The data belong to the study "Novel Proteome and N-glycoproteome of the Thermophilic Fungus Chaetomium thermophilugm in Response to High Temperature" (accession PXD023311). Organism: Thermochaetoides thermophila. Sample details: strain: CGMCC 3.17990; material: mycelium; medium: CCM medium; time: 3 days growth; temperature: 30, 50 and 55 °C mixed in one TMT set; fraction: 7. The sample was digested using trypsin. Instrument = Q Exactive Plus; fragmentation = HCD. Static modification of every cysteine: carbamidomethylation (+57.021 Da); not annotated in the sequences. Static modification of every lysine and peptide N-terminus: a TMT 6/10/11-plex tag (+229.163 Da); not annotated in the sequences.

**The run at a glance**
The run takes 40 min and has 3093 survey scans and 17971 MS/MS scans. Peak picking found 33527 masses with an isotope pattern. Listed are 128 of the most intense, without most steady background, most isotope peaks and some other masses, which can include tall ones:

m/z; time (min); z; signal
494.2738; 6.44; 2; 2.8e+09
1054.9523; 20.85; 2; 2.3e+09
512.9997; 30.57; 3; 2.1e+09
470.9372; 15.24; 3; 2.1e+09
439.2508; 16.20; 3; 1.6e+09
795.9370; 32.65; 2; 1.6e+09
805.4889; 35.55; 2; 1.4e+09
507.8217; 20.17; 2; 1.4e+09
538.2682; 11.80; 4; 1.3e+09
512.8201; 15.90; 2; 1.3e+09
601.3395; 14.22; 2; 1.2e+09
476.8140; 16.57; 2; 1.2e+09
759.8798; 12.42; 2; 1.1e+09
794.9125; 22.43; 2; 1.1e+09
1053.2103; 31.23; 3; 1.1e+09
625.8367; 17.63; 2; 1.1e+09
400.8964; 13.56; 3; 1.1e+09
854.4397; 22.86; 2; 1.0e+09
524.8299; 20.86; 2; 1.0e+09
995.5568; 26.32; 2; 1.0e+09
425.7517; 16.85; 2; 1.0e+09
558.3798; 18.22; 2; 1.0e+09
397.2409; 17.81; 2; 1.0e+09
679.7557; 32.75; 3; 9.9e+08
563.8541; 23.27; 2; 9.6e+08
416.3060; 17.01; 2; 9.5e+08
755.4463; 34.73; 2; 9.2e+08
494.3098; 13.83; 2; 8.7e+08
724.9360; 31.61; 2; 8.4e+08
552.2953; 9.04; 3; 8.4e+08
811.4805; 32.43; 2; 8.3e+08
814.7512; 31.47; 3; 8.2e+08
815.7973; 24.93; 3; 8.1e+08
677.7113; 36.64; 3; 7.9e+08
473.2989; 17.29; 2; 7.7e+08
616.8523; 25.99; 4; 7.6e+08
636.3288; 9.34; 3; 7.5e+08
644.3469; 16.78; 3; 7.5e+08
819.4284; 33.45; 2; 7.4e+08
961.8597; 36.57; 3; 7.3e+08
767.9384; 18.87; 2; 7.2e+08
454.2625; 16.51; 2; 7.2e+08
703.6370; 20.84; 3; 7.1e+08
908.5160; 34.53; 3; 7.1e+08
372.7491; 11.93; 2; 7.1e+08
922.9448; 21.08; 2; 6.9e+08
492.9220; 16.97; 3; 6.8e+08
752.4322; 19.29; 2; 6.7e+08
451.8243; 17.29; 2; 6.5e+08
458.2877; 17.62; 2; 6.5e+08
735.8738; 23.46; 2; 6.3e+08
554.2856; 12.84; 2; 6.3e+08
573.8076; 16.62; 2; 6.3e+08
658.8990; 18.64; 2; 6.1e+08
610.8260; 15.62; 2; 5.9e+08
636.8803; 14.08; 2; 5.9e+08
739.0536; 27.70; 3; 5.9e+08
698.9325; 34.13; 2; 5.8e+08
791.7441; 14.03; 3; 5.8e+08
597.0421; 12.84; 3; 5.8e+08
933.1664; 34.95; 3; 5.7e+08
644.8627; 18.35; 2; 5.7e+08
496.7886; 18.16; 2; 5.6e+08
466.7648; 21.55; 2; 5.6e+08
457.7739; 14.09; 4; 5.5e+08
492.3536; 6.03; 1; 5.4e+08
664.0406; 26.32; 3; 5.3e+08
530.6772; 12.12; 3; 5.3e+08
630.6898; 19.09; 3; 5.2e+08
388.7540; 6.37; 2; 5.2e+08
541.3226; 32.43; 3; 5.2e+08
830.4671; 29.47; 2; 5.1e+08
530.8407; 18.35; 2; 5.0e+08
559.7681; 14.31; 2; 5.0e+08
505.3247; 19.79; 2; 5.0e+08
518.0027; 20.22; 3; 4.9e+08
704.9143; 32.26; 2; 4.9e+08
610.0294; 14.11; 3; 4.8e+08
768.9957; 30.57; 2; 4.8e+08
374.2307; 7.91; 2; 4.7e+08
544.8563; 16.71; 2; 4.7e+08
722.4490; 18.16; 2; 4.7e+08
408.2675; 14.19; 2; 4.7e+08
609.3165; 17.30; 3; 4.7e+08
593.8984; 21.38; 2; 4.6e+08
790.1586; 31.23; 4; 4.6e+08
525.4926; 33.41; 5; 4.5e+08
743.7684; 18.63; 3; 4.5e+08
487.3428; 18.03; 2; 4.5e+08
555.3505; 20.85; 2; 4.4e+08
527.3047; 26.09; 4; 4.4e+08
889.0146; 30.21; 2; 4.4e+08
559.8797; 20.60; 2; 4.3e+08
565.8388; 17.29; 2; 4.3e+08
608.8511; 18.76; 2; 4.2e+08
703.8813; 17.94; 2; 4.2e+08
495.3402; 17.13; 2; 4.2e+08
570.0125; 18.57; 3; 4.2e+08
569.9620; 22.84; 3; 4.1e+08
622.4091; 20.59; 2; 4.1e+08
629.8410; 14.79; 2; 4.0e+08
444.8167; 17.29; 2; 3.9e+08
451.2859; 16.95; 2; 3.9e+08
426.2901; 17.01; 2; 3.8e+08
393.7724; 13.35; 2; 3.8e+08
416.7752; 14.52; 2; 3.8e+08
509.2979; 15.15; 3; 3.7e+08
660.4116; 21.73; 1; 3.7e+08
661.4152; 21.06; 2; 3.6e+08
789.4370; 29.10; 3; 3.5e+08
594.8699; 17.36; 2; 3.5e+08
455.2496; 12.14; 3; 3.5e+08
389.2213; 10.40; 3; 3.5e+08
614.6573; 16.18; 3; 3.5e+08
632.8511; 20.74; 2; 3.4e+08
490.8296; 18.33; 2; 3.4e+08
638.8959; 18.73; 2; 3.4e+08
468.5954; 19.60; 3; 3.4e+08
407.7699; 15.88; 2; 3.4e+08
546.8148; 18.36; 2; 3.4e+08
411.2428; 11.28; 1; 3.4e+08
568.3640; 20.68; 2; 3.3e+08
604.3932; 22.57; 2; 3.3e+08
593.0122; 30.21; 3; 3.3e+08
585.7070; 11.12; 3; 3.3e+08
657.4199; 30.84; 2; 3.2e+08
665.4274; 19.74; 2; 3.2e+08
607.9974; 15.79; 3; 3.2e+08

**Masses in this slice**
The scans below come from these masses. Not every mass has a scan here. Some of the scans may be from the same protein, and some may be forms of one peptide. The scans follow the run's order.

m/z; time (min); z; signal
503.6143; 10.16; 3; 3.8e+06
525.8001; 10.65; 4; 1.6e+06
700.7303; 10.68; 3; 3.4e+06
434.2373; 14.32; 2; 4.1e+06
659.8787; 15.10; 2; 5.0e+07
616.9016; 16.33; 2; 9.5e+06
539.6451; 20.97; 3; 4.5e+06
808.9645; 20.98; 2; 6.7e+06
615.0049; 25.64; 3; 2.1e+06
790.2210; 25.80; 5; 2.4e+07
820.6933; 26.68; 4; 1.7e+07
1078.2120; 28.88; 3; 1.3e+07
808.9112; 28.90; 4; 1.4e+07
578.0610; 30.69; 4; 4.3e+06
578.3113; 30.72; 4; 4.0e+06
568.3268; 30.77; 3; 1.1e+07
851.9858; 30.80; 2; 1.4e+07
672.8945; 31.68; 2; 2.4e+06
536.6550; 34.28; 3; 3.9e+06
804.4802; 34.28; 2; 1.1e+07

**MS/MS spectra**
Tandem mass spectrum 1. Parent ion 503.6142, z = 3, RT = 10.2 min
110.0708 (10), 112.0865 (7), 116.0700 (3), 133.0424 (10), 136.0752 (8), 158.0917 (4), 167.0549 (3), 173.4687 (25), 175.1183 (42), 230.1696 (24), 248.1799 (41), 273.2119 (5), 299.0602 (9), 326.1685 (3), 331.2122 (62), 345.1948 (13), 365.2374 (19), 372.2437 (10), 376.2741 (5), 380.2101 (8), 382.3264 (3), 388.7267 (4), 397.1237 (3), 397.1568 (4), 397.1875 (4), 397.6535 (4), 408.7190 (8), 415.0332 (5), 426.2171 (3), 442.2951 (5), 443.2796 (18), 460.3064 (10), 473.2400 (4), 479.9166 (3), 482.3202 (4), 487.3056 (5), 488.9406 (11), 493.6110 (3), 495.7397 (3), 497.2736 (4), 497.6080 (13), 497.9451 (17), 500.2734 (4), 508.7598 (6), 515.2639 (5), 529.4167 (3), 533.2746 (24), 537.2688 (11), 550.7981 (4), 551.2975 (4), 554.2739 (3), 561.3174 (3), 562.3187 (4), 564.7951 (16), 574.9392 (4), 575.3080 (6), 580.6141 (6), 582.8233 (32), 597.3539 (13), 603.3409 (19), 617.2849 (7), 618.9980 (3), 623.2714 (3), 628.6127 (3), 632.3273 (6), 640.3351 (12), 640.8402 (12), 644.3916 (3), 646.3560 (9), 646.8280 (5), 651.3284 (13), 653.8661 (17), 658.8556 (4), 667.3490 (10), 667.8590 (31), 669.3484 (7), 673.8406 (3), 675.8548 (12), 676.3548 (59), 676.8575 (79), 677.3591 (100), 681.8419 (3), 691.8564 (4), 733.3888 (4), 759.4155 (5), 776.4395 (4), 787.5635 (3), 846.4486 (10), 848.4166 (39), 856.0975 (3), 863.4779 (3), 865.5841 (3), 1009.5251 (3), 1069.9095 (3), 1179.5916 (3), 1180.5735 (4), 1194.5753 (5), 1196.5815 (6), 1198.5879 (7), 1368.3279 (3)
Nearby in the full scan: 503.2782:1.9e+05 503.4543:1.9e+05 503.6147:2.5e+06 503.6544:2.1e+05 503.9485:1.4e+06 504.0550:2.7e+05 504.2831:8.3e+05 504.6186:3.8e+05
Interpreted peaks: 331.2122 y3^2; 175.1183 y1; 848.4166 b6; 582.8233 y8^2; 667.8590 b8^2; 533.2746 b3; 230.1696 tag ion; 603.3409 b7^2; 497.9451 precursor-H2O^3 13C; 497.6080 precursor-H2O^3; 345.1948 b1; 846.4486 y5-NH3; 646.3560 b4; 380.2101 y4-NH3^2; 112.0865 R-NH3 immonium; 759.4155 y4-NH3; 515.2639 b3-H2O; 388.7267 y4^2; 776.4395 y4; 733.3888 b5; 158.0917 y1-NH3; 658.8556 b8-H2O^2; 644.3916 y3-NH3; 863.4779 y5
Likeliest peptide: DTSLSDKER
Conf.: very high
Protein: WW domain-containing protein (CTHT_0021190, G0S8B9, Chaetomium thermophilum)

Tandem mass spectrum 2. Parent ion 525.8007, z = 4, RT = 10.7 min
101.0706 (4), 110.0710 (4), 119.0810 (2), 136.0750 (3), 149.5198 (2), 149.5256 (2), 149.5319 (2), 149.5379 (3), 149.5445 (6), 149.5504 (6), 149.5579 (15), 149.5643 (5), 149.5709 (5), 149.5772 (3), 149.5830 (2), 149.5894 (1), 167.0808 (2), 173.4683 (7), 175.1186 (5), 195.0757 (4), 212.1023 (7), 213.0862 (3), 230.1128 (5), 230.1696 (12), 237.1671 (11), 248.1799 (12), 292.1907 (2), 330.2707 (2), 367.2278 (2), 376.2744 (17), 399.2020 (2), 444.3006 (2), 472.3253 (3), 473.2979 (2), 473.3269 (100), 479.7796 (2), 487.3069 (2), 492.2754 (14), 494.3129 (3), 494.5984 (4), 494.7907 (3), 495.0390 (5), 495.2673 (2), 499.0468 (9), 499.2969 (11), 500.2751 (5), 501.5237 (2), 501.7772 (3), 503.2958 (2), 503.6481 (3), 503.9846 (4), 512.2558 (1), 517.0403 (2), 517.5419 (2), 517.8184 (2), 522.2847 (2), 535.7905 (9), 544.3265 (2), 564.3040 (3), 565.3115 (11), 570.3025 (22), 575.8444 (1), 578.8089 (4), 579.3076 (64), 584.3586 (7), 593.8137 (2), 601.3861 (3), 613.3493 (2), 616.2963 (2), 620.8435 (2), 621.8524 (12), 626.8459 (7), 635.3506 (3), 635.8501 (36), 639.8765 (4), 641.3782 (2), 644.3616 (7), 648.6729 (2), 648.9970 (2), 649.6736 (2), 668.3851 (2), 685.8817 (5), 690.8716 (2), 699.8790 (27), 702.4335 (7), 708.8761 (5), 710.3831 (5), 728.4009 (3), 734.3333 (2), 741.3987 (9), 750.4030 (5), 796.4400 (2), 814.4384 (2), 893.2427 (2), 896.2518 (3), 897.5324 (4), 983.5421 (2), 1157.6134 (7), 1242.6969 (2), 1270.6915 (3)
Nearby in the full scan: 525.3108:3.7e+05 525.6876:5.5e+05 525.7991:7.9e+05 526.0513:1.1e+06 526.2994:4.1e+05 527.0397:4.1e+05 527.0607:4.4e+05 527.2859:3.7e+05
Interpreted peaks: 473.3269 y2; 579.3076 b9^2; 635.8501 b10^2; 699.8790 b11^2; 570.3025 b9-H2O^2; 376.2744 y1; 492.2754 b7^2; 230.1696 tag ion; 237.1671 y2^2; 741.3987 b12-H2O^2; 535.7905 b8^2; 702.4335 y4; 1157.6134 b9; 626.8459 b10-H2O^2; 212.1023 internal-QT-H2O; 584.3586 y3-NH3; 230.1128 internal-QT; 750.4030 b12^2; 101.0706 Q immonium; 1270.6915 b10; 601.3861 y3; 690.8716 b11-H2O^2; 1242.6969 a10; 814.4384 b13^2; 983.5421 b7
Likeliest peptide: QRPVASDSSLQTQPK
Conf.: very high
Protein: Nucleoporin NUP133 (NUP133, G0S9A7, Chaetomium thermophilum)

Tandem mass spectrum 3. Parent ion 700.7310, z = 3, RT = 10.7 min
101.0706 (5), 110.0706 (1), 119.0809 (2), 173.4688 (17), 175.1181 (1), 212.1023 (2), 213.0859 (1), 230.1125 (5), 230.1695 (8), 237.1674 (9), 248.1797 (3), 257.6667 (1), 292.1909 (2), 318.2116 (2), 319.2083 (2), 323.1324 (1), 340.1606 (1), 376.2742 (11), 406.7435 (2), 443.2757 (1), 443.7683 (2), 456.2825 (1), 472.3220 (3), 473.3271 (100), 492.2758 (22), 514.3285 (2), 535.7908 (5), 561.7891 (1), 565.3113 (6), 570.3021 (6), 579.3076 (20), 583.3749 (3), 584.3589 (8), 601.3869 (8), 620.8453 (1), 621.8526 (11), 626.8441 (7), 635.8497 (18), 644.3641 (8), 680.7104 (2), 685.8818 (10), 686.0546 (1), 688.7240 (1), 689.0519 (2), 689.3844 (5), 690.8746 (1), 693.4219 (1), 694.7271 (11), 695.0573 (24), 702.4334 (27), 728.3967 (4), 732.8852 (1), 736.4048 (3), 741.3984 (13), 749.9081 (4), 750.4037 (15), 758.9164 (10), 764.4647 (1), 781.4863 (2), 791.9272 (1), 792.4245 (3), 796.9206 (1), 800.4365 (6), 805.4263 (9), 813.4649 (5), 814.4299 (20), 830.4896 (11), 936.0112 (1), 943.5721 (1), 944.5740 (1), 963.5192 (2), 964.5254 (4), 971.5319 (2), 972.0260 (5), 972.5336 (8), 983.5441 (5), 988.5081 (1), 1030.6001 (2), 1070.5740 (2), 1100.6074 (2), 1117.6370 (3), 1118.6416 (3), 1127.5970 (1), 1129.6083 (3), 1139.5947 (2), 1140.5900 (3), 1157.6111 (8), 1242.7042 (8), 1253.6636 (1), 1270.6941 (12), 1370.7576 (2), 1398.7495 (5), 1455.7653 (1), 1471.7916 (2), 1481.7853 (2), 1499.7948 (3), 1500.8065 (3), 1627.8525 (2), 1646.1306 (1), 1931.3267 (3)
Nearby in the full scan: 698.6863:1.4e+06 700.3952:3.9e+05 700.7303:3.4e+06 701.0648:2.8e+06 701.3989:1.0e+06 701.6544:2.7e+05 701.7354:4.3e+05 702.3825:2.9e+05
The same neutral mass as scan 2, at another charge and at about the same time. The peaks in common include scan 2's b10^2, b12^2, b13^2, y1, y2, y2^2, y3 and y4.
Interpreted peaks: 473.3271 y2; 702.4334 y4; 695.0573 precursor-NH3^3; 492.2758 b7^2; 814.4299 b13^2; 579.3076 b9^2; 635.8497 b10^2; 750.4037 b12^2; 741.3984 b12-H2O^2; 1270.6941 b10; 830.4896 y5; 376.2742 y1; 694.7271 precursor-H2O^3; 237.1674 y2^2; 805.4263 b13-H2O^2; 584.3589 y3-NH3; 601.3869 y3; 1242.7042 a10; 1157.6111 b9; 230.1695 tag ion; 626.8441 b10-H2O^2; 570.3021 b9-H2O^2; 813.4649 y5-NH3; 535.7908 b8^2; 101.0706 Q immonium; 1398.7495 b11; 230.1125 internal-QT; 983.5441 b7; 1500.8065 b12 13C; 1140.5900 b9-NH3; 583.3749 y3-H2O; 1129.6083 a9; 1118.6416 y8 13C; 1499.7948 b12; 1117.6370 y8; 736.4048 y12-H2O^2; 1070.5740 b8; 212.1023 internal-QT-H2O; 406.7435 y5-H2O^2; 1370.7576 a11; 1627.8525 b13; 1100.6074 y8-NH3; 1481.7853 b12-H2O; 1139.5947 b9-H2O; 514.3285 b2; 1471.7916 y12-H2O; 781.4863 b5; 1030.6001 y7; 944.5740 y6 13C; 693.4219 b4-NH3; 943.5721 y6; 690.8746 b11-H2O^2; 764.4647 b5-NH3; 1253.6636 b10-NH3; 257.6667 b2^2
Likeliest peptide: QRPVASDSSLQTQPK
Conf.: very high
Protein: Nucleoporin NUP133 (NUP133, G0S9A7, Chaetomium thermophilum)

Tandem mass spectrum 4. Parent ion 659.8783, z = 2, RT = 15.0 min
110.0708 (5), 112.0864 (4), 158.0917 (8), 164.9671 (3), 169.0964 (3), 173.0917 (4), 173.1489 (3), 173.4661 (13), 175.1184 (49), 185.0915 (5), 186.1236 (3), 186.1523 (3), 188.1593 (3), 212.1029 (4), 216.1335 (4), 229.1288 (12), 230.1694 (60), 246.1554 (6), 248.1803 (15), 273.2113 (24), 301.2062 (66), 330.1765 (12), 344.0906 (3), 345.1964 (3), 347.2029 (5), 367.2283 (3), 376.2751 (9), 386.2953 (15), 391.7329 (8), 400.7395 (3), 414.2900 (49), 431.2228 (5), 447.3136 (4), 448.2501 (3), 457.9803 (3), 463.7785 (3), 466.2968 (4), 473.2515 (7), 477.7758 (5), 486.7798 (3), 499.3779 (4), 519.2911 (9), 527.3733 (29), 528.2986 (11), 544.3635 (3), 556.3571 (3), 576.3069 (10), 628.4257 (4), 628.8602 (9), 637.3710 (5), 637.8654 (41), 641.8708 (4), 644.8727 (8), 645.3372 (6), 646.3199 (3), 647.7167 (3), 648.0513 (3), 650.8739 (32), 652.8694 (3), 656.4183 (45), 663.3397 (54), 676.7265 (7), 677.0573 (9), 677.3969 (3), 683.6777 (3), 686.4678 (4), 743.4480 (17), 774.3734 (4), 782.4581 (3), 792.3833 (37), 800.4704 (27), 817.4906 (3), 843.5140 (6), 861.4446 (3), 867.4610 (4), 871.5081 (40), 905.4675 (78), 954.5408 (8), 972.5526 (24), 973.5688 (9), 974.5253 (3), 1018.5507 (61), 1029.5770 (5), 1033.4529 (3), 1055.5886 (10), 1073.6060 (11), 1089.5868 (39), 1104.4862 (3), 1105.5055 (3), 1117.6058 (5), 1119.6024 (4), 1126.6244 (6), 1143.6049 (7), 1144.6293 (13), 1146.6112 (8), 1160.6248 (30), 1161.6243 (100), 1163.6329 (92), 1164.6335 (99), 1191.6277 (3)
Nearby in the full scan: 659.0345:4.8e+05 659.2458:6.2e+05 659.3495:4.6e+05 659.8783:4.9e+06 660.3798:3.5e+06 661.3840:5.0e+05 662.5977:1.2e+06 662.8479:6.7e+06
Interpreted peaks: 905.4675 y9; 301.2062 b1; 1018.5507 y10; 230.1694 tag ion; 663.3397 y7; 175.1184 y1; 414.2900 b2; 656.4183 b4; 871.5081 b7; 792.3833 y8; 650.8739 precursor-H2O^2; 527.3733 b3; 800.4704 b6; 972.5526 b8; 273.2113 a1; 743.4480 b5; 386.2953 a2; 1144.6293 b10; 330.1765 y3-NH3; 229.1288 y2-NH3; 1073.6060 b9; 576.3069 y6; 1055.5886 b9-H2O; 519.2911 y5; 954.5408 b8-H2O; 158.0917 y1-NH3; 843.5140 a7; 1126.6244 b10-H2O; 246.1554 y2; 347.2029 y3; 431.2228 y4-NH3; 112.0864 R-NH3 immonium; 173.0917 internal-AT; 499.3779 a3; 628.4257 a4; 774.3734 y8-H2O; 448.2501 y4; 646.3199 y7-NH3; 782.4581 b6-H2O
Likeliest peptide: AILESGATTAR
Conf.: very high
Protein: Carboxylic ester hydrolase (CTHT_0002330, G0RZB1, Chaetomium thermophilum)

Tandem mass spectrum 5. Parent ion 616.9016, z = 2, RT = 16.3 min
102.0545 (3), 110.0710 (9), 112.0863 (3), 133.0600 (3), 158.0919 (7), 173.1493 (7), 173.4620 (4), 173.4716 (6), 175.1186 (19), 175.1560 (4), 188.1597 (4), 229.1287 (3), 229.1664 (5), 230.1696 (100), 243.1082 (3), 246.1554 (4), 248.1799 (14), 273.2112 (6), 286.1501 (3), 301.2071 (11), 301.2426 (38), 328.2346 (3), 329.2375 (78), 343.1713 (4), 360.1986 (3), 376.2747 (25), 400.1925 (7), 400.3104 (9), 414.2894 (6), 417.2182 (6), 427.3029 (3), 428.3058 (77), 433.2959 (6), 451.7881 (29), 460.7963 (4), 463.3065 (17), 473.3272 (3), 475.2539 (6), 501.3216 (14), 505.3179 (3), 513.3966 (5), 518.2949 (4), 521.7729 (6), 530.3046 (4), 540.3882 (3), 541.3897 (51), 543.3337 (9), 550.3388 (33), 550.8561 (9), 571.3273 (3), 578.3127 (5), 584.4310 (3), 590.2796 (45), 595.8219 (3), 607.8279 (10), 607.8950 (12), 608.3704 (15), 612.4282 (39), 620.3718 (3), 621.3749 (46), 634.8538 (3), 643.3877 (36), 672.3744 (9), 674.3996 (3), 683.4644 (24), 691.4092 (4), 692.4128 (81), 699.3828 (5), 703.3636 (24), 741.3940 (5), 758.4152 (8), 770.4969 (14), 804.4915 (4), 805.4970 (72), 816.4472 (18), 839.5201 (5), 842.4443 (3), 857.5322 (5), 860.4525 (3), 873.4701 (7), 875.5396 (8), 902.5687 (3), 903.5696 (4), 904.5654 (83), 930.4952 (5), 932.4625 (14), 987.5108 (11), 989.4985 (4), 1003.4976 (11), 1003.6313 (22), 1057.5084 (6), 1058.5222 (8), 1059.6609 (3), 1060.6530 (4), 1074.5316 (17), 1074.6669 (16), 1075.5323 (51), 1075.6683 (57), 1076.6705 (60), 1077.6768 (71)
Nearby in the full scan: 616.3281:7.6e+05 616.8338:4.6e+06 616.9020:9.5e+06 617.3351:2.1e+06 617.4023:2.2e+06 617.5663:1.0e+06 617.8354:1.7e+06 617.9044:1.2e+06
Interpreted peaks: 230.1696 tag ion; 904.5654 y7; 692.4128 y5; 329.2375 b1; 428.3058 b2; 805.4970 y6; 541.3897 b3; 621.3749 y4; 612.4282 b4; 301.2426 a1; 550.3388 y3; 376.2747 y1; 683.4644 b5; 463.3065 y2; 770.4969 b6; 607.8950 precursor-H2O^2; 400.3104 a2; 513.3966 a3; 839.5201 b7-H2O; 857.5322 b7; 674.3996 y5-H2O; 584.4310 a4
Likeliest peptide: VVIAASSK
Conf.: very high
Protein: Nucleoporin NUP133 (NUP133, G0S9A7, Chaetomium thermophilum)

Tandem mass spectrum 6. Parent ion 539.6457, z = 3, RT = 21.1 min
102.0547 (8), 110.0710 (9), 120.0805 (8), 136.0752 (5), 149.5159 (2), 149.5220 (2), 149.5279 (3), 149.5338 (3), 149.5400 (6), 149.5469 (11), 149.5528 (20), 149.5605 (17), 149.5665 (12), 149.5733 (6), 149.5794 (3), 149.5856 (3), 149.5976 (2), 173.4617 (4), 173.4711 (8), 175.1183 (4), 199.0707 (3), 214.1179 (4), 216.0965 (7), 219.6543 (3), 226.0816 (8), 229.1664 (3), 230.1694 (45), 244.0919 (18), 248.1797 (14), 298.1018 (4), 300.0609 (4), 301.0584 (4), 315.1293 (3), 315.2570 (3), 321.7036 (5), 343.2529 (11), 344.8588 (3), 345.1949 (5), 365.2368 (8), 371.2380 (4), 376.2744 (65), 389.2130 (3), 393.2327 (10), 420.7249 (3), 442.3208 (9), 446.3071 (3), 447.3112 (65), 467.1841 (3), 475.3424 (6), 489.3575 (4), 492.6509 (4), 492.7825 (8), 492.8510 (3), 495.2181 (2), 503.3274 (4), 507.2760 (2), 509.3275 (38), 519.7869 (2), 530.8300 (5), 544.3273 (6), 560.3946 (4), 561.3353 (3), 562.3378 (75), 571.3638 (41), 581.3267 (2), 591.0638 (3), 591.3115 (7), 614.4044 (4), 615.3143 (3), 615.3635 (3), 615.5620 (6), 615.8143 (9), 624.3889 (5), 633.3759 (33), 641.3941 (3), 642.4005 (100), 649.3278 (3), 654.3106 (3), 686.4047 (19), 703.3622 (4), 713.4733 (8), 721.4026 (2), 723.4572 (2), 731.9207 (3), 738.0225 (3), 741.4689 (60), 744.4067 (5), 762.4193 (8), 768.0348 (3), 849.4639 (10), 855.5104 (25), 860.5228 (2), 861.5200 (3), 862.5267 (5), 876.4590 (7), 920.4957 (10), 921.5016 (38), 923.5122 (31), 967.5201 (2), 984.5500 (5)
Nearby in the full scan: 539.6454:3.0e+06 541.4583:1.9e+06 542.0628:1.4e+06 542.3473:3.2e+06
Interpreted peaks: 642.4005 b4; 562.3378 y3; 447.3112 y2; 376.2744 y1; 741.4689 b5; 230.1694 tag ion; 571.3638 b3; 633.3759 y4; 855.5104 b6; 244.0919 internal-NE; 343.2529 b1; 442.3208 b2; 762.4193 y5; 226.0816 internal-NE-H2O; 713.4733 a5; 102.0547 E immonium; 216.0965 internal-NE-CO; 876.4590 y6; 544.3273 y3-H2O; 624.3889 b4-H2O; 984.5500 b7; 744.4067 y5-H2O; 214.1179 internal-VN; 614.4044 a4; 315.1293 internal-NEA; 615.3635 y4-H2O; 315.2570 a1; 723.4572 b5-H2O; 967.5201 b7-NH3
Likeliest peptide: LVEAVNEADAK
Conf.: very high
Protein: Nucleoporin NUP133 (NUP133, G0S9A7, Chaetomium thermophilum)

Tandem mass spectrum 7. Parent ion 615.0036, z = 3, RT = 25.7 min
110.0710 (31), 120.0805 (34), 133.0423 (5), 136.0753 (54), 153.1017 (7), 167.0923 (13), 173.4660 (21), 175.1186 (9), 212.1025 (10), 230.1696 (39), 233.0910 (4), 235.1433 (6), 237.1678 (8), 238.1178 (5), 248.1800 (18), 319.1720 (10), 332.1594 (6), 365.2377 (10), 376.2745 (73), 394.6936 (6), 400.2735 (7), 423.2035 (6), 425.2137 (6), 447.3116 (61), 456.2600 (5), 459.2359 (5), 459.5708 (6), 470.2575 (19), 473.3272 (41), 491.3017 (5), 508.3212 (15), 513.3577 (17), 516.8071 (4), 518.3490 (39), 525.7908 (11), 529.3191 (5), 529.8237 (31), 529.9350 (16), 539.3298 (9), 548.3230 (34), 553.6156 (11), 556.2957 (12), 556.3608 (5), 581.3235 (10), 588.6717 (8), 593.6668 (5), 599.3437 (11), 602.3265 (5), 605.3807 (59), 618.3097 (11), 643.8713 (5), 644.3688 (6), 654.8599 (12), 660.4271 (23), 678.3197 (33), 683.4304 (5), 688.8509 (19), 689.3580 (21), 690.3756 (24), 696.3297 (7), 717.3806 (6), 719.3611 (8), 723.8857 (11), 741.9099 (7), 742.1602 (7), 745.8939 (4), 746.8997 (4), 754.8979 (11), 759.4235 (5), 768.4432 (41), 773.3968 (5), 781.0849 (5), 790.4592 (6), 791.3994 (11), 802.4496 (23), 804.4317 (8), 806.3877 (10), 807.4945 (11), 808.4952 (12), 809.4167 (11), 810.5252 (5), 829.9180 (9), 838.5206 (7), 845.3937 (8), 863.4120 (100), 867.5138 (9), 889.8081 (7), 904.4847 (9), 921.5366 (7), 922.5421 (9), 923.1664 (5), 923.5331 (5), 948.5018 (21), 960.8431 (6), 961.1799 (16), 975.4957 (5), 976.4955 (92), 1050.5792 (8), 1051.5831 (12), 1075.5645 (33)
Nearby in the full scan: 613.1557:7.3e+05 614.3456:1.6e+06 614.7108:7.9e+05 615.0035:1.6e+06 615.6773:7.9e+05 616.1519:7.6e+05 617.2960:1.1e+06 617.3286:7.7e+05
Interpreted peaks: 863.4120 b5; 976.4955 b6; 376.2745 y1; 447.3116 y2; 605.3807 y4; 136.0753 Y immonium; 768.4432 y5; 518.3490 y3; 230.1696 tag ion; 1075.5645 b7; 948.5018 a6; 556.2957 b2; 365.2377 a1; 806.3877 b4; 867.5138 y6; 845.3937 b5-H2O; 719.3611 b3; 717.3806 y11-NH3^2
Likeliest peptide: YYYSGIVYSAAK
Conf.: very high
Protein: Thymidylate kinase (CTHT_0050470, G0SD19, Chaetomium thermophilum)

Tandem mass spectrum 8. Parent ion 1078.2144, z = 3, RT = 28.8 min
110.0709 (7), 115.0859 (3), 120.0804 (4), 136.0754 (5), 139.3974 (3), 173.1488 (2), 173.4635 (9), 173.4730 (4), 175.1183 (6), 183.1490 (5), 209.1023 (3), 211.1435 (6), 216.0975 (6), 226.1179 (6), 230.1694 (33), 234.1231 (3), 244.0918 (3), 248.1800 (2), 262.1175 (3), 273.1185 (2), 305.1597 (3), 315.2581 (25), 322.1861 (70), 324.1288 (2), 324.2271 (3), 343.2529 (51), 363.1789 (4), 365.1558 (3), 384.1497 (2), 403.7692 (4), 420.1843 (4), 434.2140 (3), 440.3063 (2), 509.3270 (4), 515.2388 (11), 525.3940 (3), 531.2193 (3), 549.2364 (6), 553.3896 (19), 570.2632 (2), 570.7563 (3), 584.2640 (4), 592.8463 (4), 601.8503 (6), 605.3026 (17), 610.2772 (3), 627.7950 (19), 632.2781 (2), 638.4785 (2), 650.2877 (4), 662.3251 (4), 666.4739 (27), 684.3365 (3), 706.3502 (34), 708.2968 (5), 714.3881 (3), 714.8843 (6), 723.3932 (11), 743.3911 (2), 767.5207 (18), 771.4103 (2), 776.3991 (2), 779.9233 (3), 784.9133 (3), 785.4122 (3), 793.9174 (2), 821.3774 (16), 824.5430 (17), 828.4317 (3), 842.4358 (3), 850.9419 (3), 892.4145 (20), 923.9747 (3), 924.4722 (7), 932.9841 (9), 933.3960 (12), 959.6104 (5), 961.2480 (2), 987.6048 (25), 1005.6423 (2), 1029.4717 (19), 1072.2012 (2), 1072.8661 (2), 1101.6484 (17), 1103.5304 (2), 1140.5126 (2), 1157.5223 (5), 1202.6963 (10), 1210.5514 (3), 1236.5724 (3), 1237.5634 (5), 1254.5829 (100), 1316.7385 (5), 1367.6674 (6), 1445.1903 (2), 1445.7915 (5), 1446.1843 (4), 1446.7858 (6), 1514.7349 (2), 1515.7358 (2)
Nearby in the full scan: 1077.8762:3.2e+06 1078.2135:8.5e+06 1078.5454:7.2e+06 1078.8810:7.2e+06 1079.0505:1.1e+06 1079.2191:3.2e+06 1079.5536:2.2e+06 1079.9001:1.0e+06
Interpreted peaks: 1254.5829 y11; 322.1861 y2; 343.2529 b1; 706.3502 y6; 230.1694 tag ion; 666.4739 b4; 315.2581 a1; 987.6048 b7; 892.4145 y8; 553.3896 b3; 1029.4717 y9; 627.7950 y11^2; 767.5207 b5; 824.5430 b6; 1101.6484 b8; 605.3026 y5; 821.3774 y7; 515.2388 y9^2; 1202.6963 b9; 110.0709 H immonium; 226.1179 internal-PQ; 211.1435 internal-PI; 1367.6674 y12; 175.1183 y1; 549.2364 internal-PQHAD; 216.0975 internal-NT; 1446.7858 b11 13C; 136.0754 Y immonium; 1316.7385 b10; 959.6104 a7; 1445.7915 b11; 1237.5634 y11-NH3; 1157.5223 y10; 183.1490 internal-PI-CO; 363.1789 internal-PQH; 650.2877 internal-PQHADT; 120.0804 F immonium; 420.1843 y3-NH3; 684.3365 y12^2; 525.3940 a3; 1236.5724 y11-H2O; 234.1231 internal-NF-CO; 262.1175 internal-NF; 570.7563 y10-NH3^2; 434.2140 internal-PQHA; 244.0918 internal-NE; 305.1597 y2-NH3; 209.1023 internal-HA; 324.2271 internal-PII; 638.4785 a4; 1515.7358 y13 13C; 1072.2012 precursor-NH3^3; 324.1288 internal-HAD; 1445.1903 y26^2; 1140.5126 y10-NH3; 570.2632 y10-H2O^2; 273.1185 internal-GTN; 440.3063 b2; 1514.7349 y13
Likeliest peptide: IPIITGYNTNEGTNFIPQHADTPADFR at M+1
Conf.: very high
Protein: Carboxylic ester hydrolase (CTHT_0002330, G0RZB1, Chaetomium thermophilum)

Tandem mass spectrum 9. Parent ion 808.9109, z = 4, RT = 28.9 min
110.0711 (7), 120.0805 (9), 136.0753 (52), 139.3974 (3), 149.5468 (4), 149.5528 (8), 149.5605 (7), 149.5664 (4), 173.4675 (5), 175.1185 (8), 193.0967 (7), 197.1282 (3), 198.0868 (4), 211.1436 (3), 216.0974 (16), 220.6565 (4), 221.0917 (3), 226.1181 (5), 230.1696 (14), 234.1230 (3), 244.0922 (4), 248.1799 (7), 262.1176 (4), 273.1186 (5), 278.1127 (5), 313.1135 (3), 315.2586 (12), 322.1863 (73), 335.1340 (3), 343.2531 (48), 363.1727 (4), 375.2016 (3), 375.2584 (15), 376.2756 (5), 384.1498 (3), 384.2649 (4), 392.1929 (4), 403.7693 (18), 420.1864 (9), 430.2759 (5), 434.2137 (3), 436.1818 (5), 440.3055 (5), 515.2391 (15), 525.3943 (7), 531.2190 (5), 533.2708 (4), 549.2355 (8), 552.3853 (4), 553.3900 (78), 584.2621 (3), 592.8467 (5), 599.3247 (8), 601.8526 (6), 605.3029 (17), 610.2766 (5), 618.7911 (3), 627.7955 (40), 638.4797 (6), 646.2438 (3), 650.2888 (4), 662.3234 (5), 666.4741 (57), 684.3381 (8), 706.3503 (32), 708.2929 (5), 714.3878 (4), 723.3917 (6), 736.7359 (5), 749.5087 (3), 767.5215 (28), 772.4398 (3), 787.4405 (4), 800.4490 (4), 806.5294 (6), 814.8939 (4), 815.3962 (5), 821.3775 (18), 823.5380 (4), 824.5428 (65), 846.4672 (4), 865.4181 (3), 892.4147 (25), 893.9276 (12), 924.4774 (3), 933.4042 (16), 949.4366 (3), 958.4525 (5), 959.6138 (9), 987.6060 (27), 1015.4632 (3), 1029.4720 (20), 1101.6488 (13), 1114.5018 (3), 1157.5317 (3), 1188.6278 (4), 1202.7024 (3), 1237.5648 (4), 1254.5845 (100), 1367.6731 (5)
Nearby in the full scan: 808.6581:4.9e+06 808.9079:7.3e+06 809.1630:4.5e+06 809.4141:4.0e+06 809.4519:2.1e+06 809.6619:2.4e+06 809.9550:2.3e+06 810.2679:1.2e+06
Interpreted peaks: 1254.5845 y11; 553.3900 b3; 322.1863 y2; 824.5428 b6; 666.4741 b4; 136.0753 Y immonium; 343.2531 b1; 627.7955 y11^2; 706.3503 y6; 767.5215 b5; 987.6060 b7; 892.4147 y8; 1029.4720 y9; 821.3775 y7; 605.3029 y5; 216.0974 internal-NT; 515.2391 y9^2; 230.1696 tag ion; 1101.6488 b8; 315.2586 a1; 893.9276 y16^2; 959.6138 a7; 420.1864 y3-NH3; 120.0805 F immonium; 684.3381 y12^2; 175.1185 y1; 193.0967 internal-GY-CO; 110.0711 H immonium; 525.3943 a3; 638.4797 a4; 806.5294 b6-H2O; 226.1181 internal-PQ; 278.1127 internal-YN; 1367.6731 y12; 273.1186 internal-GTN; 958.4525 y17^2; 440.3055 b2; 815.3962 y14^2 13C; 436.1818 internal-TGYN; 262.1176 internal-NF; 814.8939 y14^2; 1237.5648 y11-NH3; 650.2888 internal-PQHADT; 198.0868 internal-NT-H2O; 244.0922 internal-NE; 618.7911 y11-H2O^2; 749.5087 b5-H2O; 865.4181 y15^2; 1015.4632 y18^2; 211.1436 internal-PI; 221.0917 internal-GY; 1114.5018 y20-NH3^2; 949.4366 y17-H2O^2; 375.2016 internal-NFI; 1202.7024 b9; 1157.5317 y10; 434.2137 internal-PQHA; 234.1230 internal-NF-CO; 335.1340 internal-GYN
Likeliest peptide: IPIITGYNTNEGTNFIPQHADTPADFR at M+1
Conf.: very high
Protein: Carboxylic ester hydrolase (CTHT_0002330, G0RZB1, Chaetomium thermophilum)

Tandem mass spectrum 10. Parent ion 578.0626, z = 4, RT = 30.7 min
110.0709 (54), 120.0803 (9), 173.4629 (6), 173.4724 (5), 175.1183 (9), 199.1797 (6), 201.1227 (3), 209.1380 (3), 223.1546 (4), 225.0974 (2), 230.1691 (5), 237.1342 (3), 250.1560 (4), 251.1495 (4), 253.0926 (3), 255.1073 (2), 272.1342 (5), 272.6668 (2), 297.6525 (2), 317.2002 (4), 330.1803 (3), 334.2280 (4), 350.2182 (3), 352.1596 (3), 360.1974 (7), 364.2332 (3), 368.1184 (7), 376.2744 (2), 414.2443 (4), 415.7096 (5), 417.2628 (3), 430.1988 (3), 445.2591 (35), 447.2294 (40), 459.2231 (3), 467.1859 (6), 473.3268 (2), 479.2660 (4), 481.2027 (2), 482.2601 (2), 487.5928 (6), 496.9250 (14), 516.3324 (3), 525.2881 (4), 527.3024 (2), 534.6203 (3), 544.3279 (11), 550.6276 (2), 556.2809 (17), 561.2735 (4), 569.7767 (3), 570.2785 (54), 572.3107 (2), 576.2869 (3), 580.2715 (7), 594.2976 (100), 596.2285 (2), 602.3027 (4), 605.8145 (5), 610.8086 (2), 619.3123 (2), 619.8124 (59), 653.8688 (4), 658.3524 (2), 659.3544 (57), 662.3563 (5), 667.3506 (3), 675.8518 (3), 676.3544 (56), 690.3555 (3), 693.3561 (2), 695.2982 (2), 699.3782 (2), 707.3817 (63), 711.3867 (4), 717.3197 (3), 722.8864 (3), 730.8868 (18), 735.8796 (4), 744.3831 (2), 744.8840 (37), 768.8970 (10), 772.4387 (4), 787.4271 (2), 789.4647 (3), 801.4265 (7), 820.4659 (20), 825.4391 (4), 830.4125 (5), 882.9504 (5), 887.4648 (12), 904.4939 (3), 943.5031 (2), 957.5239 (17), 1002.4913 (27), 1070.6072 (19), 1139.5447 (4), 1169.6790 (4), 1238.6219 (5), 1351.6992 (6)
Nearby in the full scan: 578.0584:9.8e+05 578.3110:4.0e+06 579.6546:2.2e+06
Interpreted peaks: 594.2976 y5; 707.3817 y6; 619.8124 b9^2; 659.3544 b4; 676.3544 b10^2; 570.2785 b8^2; 110.0709 H immonium; 447.2294 y4; 744.8840 b11^2; 445.2591 b2; 1002.4913 b7; 820.4659 y7; 1070.6072 y9; 957.5239 y8; 496.9250 b11^3; 887.4648 b6; 544.3279 b3; 768.8970 y13^2; 120.0803 F immonium; 175.1183 y1; 360.1974 y3; 801.4265 b12^2; 368.1184 internal-DDH; 1351.6992 b10; 467.1859 internal-DDHV; 1238.6219 b9; 272.1342 y2-NH3; 882.9504 y15^2; 230.1691 tag ion; 1139.5447 b8; 479.2660 y8^2; 772.4387 b5; 223.1546 internal-IH-CO; 317.2002 b1; 653.8688 y11^2; 711.3867 y12^2; 561.2735 b8-H2O^2; 251.1495 internal-IH; 1169.6790 y10; 825.4391 y14^2; 735.8796 b11-H2O^2; 253.0926 internal-DH; 576.2869 y5-H2O; 534.6203 b12^3; 667.3506 b10-H2O^2; 209.1380 internal-HV-CO; 516.3324 a3; 237.1342 internal-HV; 350.2182 internal-HVI; 417.2628 a2; 352.1596 internal-DHV; 690.3555 y6-NH3; 430.1988 y4-NH3; 364.2332 internal-IHL; 610.8086 b9-H2O^2; 527.3024 b3-NH3; 481.2027 internal-IDDH; 550.6276 y14^3; 572.3107 b13^3; 297.6525 y5^2; 225.0974 internal-DH-CO
Likeliest peptide: SQVDIDDHVIHLLFSANR at M+1
Conf.: very high
Protein: Thymidylate kinase (CTHT_0050470, G0SD19, Chaetomium thermophilum)

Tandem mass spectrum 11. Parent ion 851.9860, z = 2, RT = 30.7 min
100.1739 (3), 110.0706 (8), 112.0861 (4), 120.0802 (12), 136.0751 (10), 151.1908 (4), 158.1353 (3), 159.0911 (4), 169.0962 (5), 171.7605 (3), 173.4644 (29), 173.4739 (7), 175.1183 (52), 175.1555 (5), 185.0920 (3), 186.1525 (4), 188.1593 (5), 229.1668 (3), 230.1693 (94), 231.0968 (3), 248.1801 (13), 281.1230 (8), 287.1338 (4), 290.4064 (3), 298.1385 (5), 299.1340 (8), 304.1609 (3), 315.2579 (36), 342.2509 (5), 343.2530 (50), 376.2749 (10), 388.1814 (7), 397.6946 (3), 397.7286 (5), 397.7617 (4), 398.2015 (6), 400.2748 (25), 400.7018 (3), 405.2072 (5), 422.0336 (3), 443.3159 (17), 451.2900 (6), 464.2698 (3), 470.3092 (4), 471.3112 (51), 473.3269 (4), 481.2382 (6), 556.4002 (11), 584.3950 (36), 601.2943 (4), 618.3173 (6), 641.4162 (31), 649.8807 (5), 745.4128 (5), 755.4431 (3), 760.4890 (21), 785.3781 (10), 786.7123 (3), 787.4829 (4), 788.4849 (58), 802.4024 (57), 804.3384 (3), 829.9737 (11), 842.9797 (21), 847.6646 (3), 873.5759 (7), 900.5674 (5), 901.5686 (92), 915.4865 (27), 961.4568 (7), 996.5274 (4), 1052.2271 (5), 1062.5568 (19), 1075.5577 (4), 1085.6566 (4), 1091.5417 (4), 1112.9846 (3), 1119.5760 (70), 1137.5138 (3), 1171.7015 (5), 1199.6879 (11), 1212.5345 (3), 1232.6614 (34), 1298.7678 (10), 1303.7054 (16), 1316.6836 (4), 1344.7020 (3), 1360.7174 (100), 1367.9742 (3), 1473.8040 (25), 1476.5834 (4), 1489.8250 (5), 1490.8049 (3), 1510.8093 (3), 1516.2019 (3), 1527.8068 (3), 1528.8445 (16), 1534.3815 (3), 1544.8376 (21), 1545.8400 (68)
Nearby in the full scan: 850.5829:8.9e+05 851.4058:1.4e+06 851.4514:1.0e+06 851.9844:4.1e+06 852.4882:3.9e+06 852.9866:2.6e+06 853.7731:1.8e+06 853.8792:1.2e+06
Interpreted peaks: 1360.7174 y13; 230.1693 tag ion; 901.5686 b7; 1119.5760 y10; 788.4849 b6; 802.4024 y7; 175.1183 y1; 471.3112 b3; 343.2530 b1; 584.3950 b4; 315.2579 a1; 1232.6614 y11; 641.4162 b5; 915.4865 y8; 400.2748 b2; 842.9797 precursor-H2O^2; 760.4890 a6; 1062.5568 y9; 443.3159 a3; 1303.7054 y12; 1528.8445 b13; 120.0802 F immonium; 556.4002 a4; 1199.6879 b10; 785.3781 y7-NH3; 1298.7678 b11; 299.1340 internal-PSN; 281.1230 internal-PSN-H2O; 388.1814 y3-NH3; 873.5759 a7; 398.2015 internal-PSNV; 618.3173 y5; 405.2072 y3; 1171.7015 a10; 1085.6566 b9; 112.0861 R-NH3 immonium; 287.1338 y2-NH3; 601.2943 y5-NH3; 231.0968 internal-TE; 304.1609 y2; 185.0920 internal-PS
Likeliest peptide: IGALGFLPSNVTER
Conf.: very high
Protein: Carboxylic ester hydrolase (CTHT_0002330, G0RZB1, Chaetomium thermophilum)

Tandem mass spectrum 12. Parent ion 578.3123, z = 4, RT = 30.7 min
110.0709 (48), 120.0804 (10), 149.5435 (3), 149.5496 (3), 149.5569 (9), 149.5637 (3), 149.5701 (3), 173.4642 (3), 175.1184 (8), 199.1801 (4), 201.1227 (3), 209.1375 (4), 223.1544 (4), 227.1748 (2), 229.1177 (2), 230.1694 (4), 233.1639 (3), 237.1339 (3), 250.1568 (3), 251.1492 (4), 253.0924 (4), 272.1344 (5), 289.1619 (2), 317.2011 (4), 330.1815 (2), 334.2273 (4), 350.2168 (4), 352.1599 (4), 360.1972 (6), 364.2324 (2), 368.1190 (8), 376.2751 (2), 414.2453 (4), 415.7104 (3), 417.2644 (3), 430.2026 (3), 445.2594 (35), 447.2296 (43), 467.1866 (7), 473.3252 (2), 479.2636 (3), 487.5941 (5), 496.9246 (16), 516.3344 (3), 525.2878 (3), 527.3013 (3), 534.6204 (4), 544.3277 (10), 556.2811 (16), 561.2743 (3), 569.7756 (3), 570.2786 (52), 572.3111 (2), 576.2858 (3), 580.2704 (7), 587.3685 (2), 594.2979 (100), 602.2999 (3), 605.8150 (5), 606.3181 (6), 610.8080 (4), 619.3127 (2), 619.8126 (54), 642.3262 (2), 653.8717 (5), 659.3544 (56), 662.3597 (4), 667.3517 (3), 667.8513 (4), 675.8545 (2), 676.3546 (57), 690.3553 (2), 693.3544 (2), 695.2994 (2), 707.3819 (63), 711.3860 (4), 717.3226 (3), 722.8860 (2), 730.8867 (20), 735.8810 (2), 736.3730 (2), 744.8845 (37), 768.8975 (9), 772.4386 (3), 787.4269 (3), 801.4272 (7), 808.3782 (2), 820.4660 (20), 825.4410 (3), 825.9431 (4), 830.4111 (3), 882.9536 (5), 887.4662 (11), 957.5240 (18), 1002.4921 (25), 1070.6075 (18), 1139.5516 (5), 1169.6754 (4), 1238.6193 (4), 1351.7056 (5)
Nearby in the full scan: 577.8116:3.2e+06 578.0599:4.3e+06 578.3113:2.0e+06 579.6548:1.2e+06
Interpreted peaks: 594.2979 y5; 707.3819 y6; 676.3546 b10^2; 659.3544 b4; 619.8126 b9^2; 570.2786 b8^2; 110.0709 H immonium; 447.2296 y4; 744.8845 b11^2; 445.2594 b2; 1002.4921 b7; 820.4660 y7; 957.5240 y8; 1070.6075 y9; 496.9246 b11^3; 887.4662 b6; 544.3277 b3; 120.0804 F immonium; 768.8975 y13^2; 368.1190 internal-DDH; 175.1184 y1; 467.1866 internal-DDHV; 801.4272 b12^2; 360.1972 y3; 653.8717 y11^2; 1351.7056 b10; 1139.5516 b8; 272.1344 y2-NH3; 882.9536 y15^2; 1238.6193 b9; 1169.6754 y10; 199.1801 internal-LL-CO; 251.1492 internal-IH; 223.1544 internal-IH-CO; 667.8513 b10-H2O^2 13C; 350.2168 internal-HVI; 534.6204 b12^3; 253.0924 internal-DH; 610.8080 b9-H2O^2; 352.1599 internal-DHV; 317.2011 b1; 209.1375 internal-HV-CO; 711.3860 y12^2; 230.1694 tag ion; 825.9431 y14^2 13C; 417.2644 a2; 772.4386 b5; 527.3013 b3-NH3; 667.3517 b10-H2O^2; 430.2026 y4-NH3; 201.1227 internal-DI-CO; 237.1339 internal-HV; 561.2743 b8-H2O^2; 479.2636 y8^2; 516.3344 a3; 825.4410 y14^2; 576.2858 y5-H2O; 229.1177 internal-DI; 735.8810 b11-H2O^2; 364.2324 internal-IHL; 642.3262 b4-NH3; 289.1619 y2; 572.3111 b13^3; 736.3730 b11-NH3^2; 227.1748 internal-LL; 690.3553 y6-NH3
Likeliest peptide: SQVDIDDHVIHLLFSANR at M+2
Conf.: very high
Protein: Thymidylate kinase (CTHT_0050470, G0SD19, Chaetomium thermophilum)

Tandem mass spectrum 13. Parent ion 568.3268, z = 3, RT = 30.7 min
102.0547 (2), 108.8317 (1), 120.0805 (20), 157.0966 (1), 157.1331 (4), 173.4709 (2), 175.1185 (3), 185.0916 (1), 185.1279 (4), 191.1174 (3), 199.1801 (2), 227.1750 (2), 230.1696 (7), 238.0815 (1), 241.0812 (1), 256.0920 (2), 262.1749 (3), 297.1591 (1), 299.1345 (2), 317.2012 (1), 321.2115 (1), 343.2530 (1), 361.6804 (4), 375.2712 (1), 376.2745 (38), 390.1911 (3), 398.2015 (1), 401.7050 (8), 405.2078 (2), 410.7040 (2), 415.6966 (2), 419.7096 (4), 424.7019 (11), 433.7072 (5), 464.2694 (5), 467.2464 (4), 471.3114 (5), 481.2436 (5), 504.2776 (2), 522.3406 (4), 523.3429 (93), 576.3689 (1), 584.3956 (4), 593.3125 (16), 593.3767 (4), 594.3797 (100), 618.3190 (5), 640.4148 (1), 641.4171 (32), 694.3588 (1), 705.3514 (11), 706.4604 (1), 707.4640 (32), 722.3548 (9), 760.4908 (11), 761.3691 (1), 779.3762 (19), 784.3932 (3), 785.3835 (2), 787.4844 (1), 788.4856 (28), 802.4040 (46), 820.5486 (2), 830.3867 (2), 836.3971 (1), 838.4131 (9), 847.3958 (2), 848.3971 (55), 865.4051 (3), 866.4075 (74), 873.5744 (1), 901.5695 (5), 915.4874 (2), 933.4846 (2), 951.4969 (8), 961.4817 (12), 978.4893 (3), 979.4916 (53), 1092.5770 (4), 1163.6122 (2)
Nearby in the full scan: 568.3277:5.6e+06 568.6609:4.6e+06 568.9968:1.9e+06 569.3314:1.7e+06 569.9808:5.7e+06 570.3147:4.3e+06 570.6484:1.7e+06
The same neutral mass as scan 11, at another charge and at about the same time. Recurring here: scan 11's b5, b6, b7, y1, y3, y5, y7 and y8.
Interpreted peaks: 802.4040 y7; 641.4171 b5; 788.4856 b6; 120.0805 F immonium; 705.3514 y6; 760.4908 a6; 401.7050 y7^2; 230.1696 tag ion; 471.3114 b3; 618.3190 y5; 901.5695 b7; 584.3956 b4; 175.1185 y1; 784.3932 y7-H2O; 785.3835 y7-NH3; 405.2078 y3; 915.4874 y8; 102.0547 E immonium; 299.1345 internal-PSN; 504.2776 y4; 873.5744 a7; 398.2015 internal-PSNV; 343.2530 b1
Likeliest peptide: IGALGFLPSNVTER
Conf.: very high
Protein: Carboxylic ester hydrolase (CTHT_0002330, G0RZB1, Chaetomium thermophilum)

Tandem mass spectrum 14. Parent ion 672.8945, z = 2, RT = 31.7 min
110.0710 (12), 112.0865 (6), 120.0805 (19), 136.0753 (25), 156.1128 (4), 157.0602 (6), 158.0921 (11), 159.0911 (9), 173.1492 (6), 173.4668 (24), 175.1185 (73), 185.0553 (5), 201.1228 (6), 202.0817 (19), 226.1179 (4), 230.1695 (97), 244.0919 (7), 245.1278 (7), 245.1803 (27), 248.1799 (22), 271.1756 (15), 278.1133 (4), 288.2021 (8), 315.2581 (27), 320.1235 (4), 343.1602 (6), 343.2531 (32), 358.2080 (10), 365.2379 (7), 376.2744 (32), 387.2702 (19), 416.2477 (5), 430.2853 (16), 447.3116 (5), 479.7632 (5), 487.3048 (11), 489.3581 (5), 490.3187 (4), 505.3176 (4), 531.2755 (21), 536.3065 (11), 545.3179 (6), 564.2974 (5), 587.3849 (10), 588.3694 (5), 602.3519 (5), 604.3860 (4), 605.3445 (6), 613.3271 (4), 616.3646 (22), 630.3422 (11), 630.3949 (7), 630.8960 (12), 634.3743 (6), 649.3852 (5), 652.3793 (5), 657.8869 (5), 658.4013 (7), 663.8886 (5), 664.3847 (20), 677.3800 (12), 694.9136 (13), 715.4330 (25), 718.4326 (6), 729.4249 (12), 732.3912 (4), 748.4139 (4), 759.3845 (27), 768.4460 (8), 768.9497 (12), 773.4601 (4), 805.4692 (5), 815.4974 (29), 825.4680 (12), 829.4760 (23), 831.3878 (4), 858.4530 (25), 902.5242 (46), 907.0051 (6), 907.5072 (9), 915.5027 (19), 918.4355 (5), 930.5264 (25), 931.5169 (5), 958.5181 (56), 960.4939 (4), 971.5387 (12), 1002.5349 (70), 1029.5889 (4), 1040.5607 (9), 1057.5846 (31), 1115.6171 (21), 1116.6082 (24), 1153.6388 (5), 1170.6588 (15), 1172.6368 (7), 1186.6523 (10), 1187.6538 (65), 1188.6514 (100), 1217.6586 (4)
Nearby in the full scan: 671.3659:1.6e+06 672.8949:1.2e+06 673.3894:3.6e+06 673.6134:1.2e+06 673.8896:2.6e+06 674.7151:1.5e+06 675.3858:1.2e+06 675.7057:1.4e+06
Interpreted peaks: 230.1695 tag ion; 175.1185 y1; 1002.5349 y8; 958.5181 b6; 343.2531 b1; 1057.5846 b7; 315.2581 a1; 930.5264 a6; 715.4330 b4; 829.4760 b5; 616.3646 b3; 664.3847 precursor-NH3^2; 915.5027 y7; 387.2702 y3; 430.2853 b2; 1170.6588 b8; 271.1756 y2-NH3; 729.4249 y6; 158.0921 y1-NH3; 1040.5607 b7-NH3; 159.0911 W immonium; 288.2021 y2; 112.0865 R-NH3 immonium; 343.1602 internal-VNE; 663.8886 precursor-H2O^2; 1153.6388 b8-NH3; 588.3694 a3; 613.3271 y5-NH3; 1029.5889 a7
Likeliest peptide: ISWVNEVLR
Conf.: very high
Protein: Nucleoporin NUP133 (NUP133, G0S9A7, Chaetomium thermophilum)

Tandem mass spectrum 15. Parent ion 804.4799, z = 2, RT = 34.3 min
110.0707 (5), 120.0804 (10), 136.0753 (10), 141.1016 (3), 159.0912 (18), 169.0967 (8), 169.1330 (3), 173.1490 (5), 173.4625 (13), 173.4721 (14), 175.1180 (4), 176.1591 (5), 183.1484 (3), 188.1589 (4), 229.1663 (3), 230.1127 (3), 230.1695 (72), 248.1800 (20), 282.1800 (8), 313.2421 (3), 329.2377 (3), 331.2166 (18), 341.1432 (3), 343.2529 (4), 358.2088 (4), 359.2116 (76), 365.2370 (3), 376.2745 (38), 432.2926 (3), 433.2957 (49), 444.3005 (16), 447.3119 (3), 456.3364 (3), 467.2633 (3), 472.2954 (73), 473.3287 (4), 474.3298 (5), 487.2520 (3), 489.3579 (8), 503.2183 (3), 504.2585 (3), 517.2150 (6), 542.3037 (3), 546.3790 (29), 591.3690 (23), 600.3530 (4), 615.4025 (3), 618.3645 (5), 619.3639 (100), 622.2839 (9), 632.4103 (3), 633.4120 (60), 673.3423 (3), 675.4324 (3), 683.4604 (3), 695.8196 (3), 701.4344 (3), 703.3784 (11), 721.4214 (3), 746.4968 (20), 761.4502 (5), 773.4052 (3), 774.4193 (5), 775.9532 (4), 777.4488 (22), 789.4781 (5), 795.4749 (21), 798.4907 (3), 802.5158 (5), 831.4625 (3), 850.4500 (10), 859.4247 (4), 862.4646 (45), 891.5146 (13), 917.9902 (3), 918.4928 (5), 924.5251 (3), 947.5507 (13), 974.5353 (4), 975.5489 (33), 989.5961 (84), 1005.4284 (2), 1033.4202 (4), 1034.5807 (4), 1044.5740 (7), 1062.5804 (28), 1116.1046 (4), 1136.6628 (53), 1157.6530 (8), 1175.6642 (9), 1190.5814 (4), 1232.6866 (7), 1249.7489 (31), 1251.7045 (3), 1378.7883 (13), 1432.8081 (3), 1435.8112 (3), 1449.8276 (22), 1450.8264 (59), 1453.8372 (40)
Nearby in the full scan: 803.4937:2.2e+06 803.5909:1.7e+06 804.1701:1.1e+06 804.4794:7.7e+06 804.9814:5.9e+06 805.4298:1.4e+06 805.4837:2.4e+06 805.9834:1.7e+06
Interpreted peaks: 619.3639 b3; 989.5961 y7; 359.2116 b1; 472.2954 b2; 230.1695 tag ion; 633.4120 y4; 1136.6628 y8; 433.2957 y2; 862.4646 b5; 376.2745 y1; 975.5489 b6; 1249.7489 y9; 546.3790 y3; 1062.5804 b7; 591.3690 a3; 795.4749 precursor-H2O^2; 746.4968 y5; 159.0912 W immonium; 331.2166 a1; 444.3005 a2; 947.5507 a6; 120.0804 F immonium; 1175.6642 b8; 1157.6530 b8-H2O; 1232.6866 b9; 1044.5740 b7-H2O; 1034.5807 a7; 504.2585 internal-LFWG; 615.4025 y4-H2O; 365.2370 y5-NH3^2
Likeliest peptide: ELFWGLSLGK
Conf.: very high
Protein: Thymidylate kinase (CTHT_0050470, G0SD19, Chaetomium thermophilum)

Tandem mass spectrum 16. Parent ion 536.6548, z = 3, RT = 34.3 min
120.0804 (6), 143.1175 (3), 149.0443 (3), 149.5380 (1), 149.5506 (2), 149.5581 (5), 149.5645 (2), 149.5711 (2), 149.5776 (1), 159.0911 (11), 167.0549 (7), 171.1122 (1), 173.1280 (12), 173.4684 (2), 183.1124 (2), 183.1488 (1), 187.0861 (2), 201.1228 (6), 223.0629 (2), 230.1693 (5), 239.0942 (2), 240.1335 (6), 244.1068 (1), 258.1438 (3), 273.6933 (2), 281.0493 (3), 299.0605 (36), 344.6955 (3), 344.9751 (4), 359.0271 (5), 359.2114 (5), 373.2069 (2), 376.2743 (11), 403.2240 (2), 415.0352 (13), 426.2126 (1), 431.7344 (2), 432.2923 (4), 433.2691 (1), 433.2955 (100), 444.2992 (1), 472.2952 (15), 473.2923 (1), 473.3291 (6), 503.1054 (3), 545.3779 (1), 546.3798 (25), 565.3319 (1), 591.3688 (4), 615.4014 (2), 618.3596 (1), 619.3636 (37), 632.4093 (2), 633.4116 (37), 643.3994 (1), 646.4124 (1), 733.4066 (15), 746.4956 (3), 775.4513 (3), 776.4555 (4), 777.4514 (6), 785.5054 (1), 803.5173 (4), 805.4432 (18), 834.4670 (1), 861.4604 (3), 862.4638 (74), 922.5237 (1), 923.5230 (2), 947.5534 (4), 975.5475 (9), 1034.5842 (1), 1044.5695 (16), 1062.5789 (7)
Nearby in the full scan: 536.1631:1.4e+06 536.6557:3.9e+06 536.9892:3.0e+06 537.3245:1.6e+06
Same neutral mass as scan 15, at another charge and at about the same time. Recurring here: scan 15's b5, b6, b7, y1, y2, y3, y4 and y5.
Interpreted peaks: 433.2955 y2; 862.4638 b5; 633.4116 y4; 619.3636 b3; 546.3798 y3; 805.4432 b4; 1044.5695 b7-H2O; 472.2952 b2; 173.1280 internal-LS-CO; 159.0911 W immonium; 376.2743 y1; 975.5475 b6; 1062.5789 b7; 240.1335 internal-GLS-H2O; 777.4514 a4; 201.1228 internal-LS; 120.0804 F immonium; 230.1693 tag ion; 359.2114 b1; 591.3688 a3; 947.5534 a6; 803.5173 y6; 143.1175 internal-GL-CO; 258.1438 internal-GLS; 746.4956 y5; 273.6933 y3^2; 183.1124 internal-LS-H2O; 615.4014 y4-H2O; 171.1122 internal-GL; 444.2992 a2; 244.1068 internal-WG; 834.4670 a5; 785.5054 y6-H2O; 1034.5842 a7
Likeliest peptide: ELFWGLSLGK
Conf.: very high
Protein: Thymidylate kinase (CTHT_0050470, G0SD19, Chaetomium thermophilum)

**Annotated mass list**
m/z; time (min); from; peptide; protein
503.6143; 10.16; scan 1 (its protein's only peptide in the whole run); DTSLSDKER; WW domain-containing protein (G0S8B9) (rests on one peptide)
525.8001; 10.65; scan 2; QRPVASDSSLQTQPK; NUP133
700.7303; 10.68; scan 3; QRPVASDSSLQTQPK; NUP133
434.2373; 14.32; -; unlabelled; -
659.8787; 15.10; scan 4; AILESGATTAR; Carboxylic ester hydrolase (G0RZB1)
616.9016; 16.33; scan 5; VVIAASSK; NUP133
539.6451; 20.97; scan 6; LVEAVNEADAK; NUP133
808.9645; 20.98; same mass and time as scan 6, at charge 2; LVEAVNEADAK; NUP133
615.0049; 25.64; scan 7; YYYSGIVYSAAK; Thymidylate kinase (G0SD19)
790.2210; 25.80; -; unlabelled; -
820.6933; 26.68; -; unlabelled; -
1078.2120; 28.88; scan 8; IPIITGYNTNEGTNFIPQHADTPADFR at M+1; Carboxylic ester hydrolase (G0RZB1)
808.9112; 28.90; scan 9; IPIITGYNTNEGTNFIPQHADTPADFR at M+1; Carboxylic ester hydrolase (G0RZB1)
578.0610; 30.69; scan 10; SQVDIDDHVIHLLFSANR at M+1; Thymidylate kinase (G0SD19)
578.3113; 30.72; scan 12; SQVDIDDHVIHLLFSANR at M+2; Thymidylate kinase (G0SD19)
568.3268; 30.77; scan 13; IGALGFLPSNVTER; Carboxylic ester hydrolase (G0RZB1)
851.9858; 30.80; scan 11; IGALGFLPSNVTER; Carboxylic ester hydrolase (G0RZB1)
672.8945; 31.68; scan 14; ISWVNEVLR; NUP133
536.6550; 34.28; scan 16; ELFWGLSLGK; Thymidylate kinase (G0SD19)
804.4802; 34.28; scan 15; ELFWGLSLGK; Thymidylate kinase (G0SD19)

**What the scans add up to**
- Scans 2, 3, 5, 6 and 14: 4 peptides of Nucleoporin NUP133 (NUP133, G0S9A7, Chaetomium thermophilum). These scans cover residues 22-36, 334-341, 367-377 and 1029-1037 of its 1364 residues.
- Scans 4, 8, 9, 11 and 13: 3 peptides of Carboxylic ester hydrolase (CTHT_0002330, G0RZB1, Chaetomium thermophilum). These scans cover residues 159-172, 235-245 and 350-376 of its 653 residues.
- Scans 7, 10, 12, 15 and 16: 3 peptides of Thymidylate kinase (CTHT_0050470, G0SD19, Chaetomium thermophilum). These scans cover residues 96-113, 135-146 and 201-210 of its 296 residues.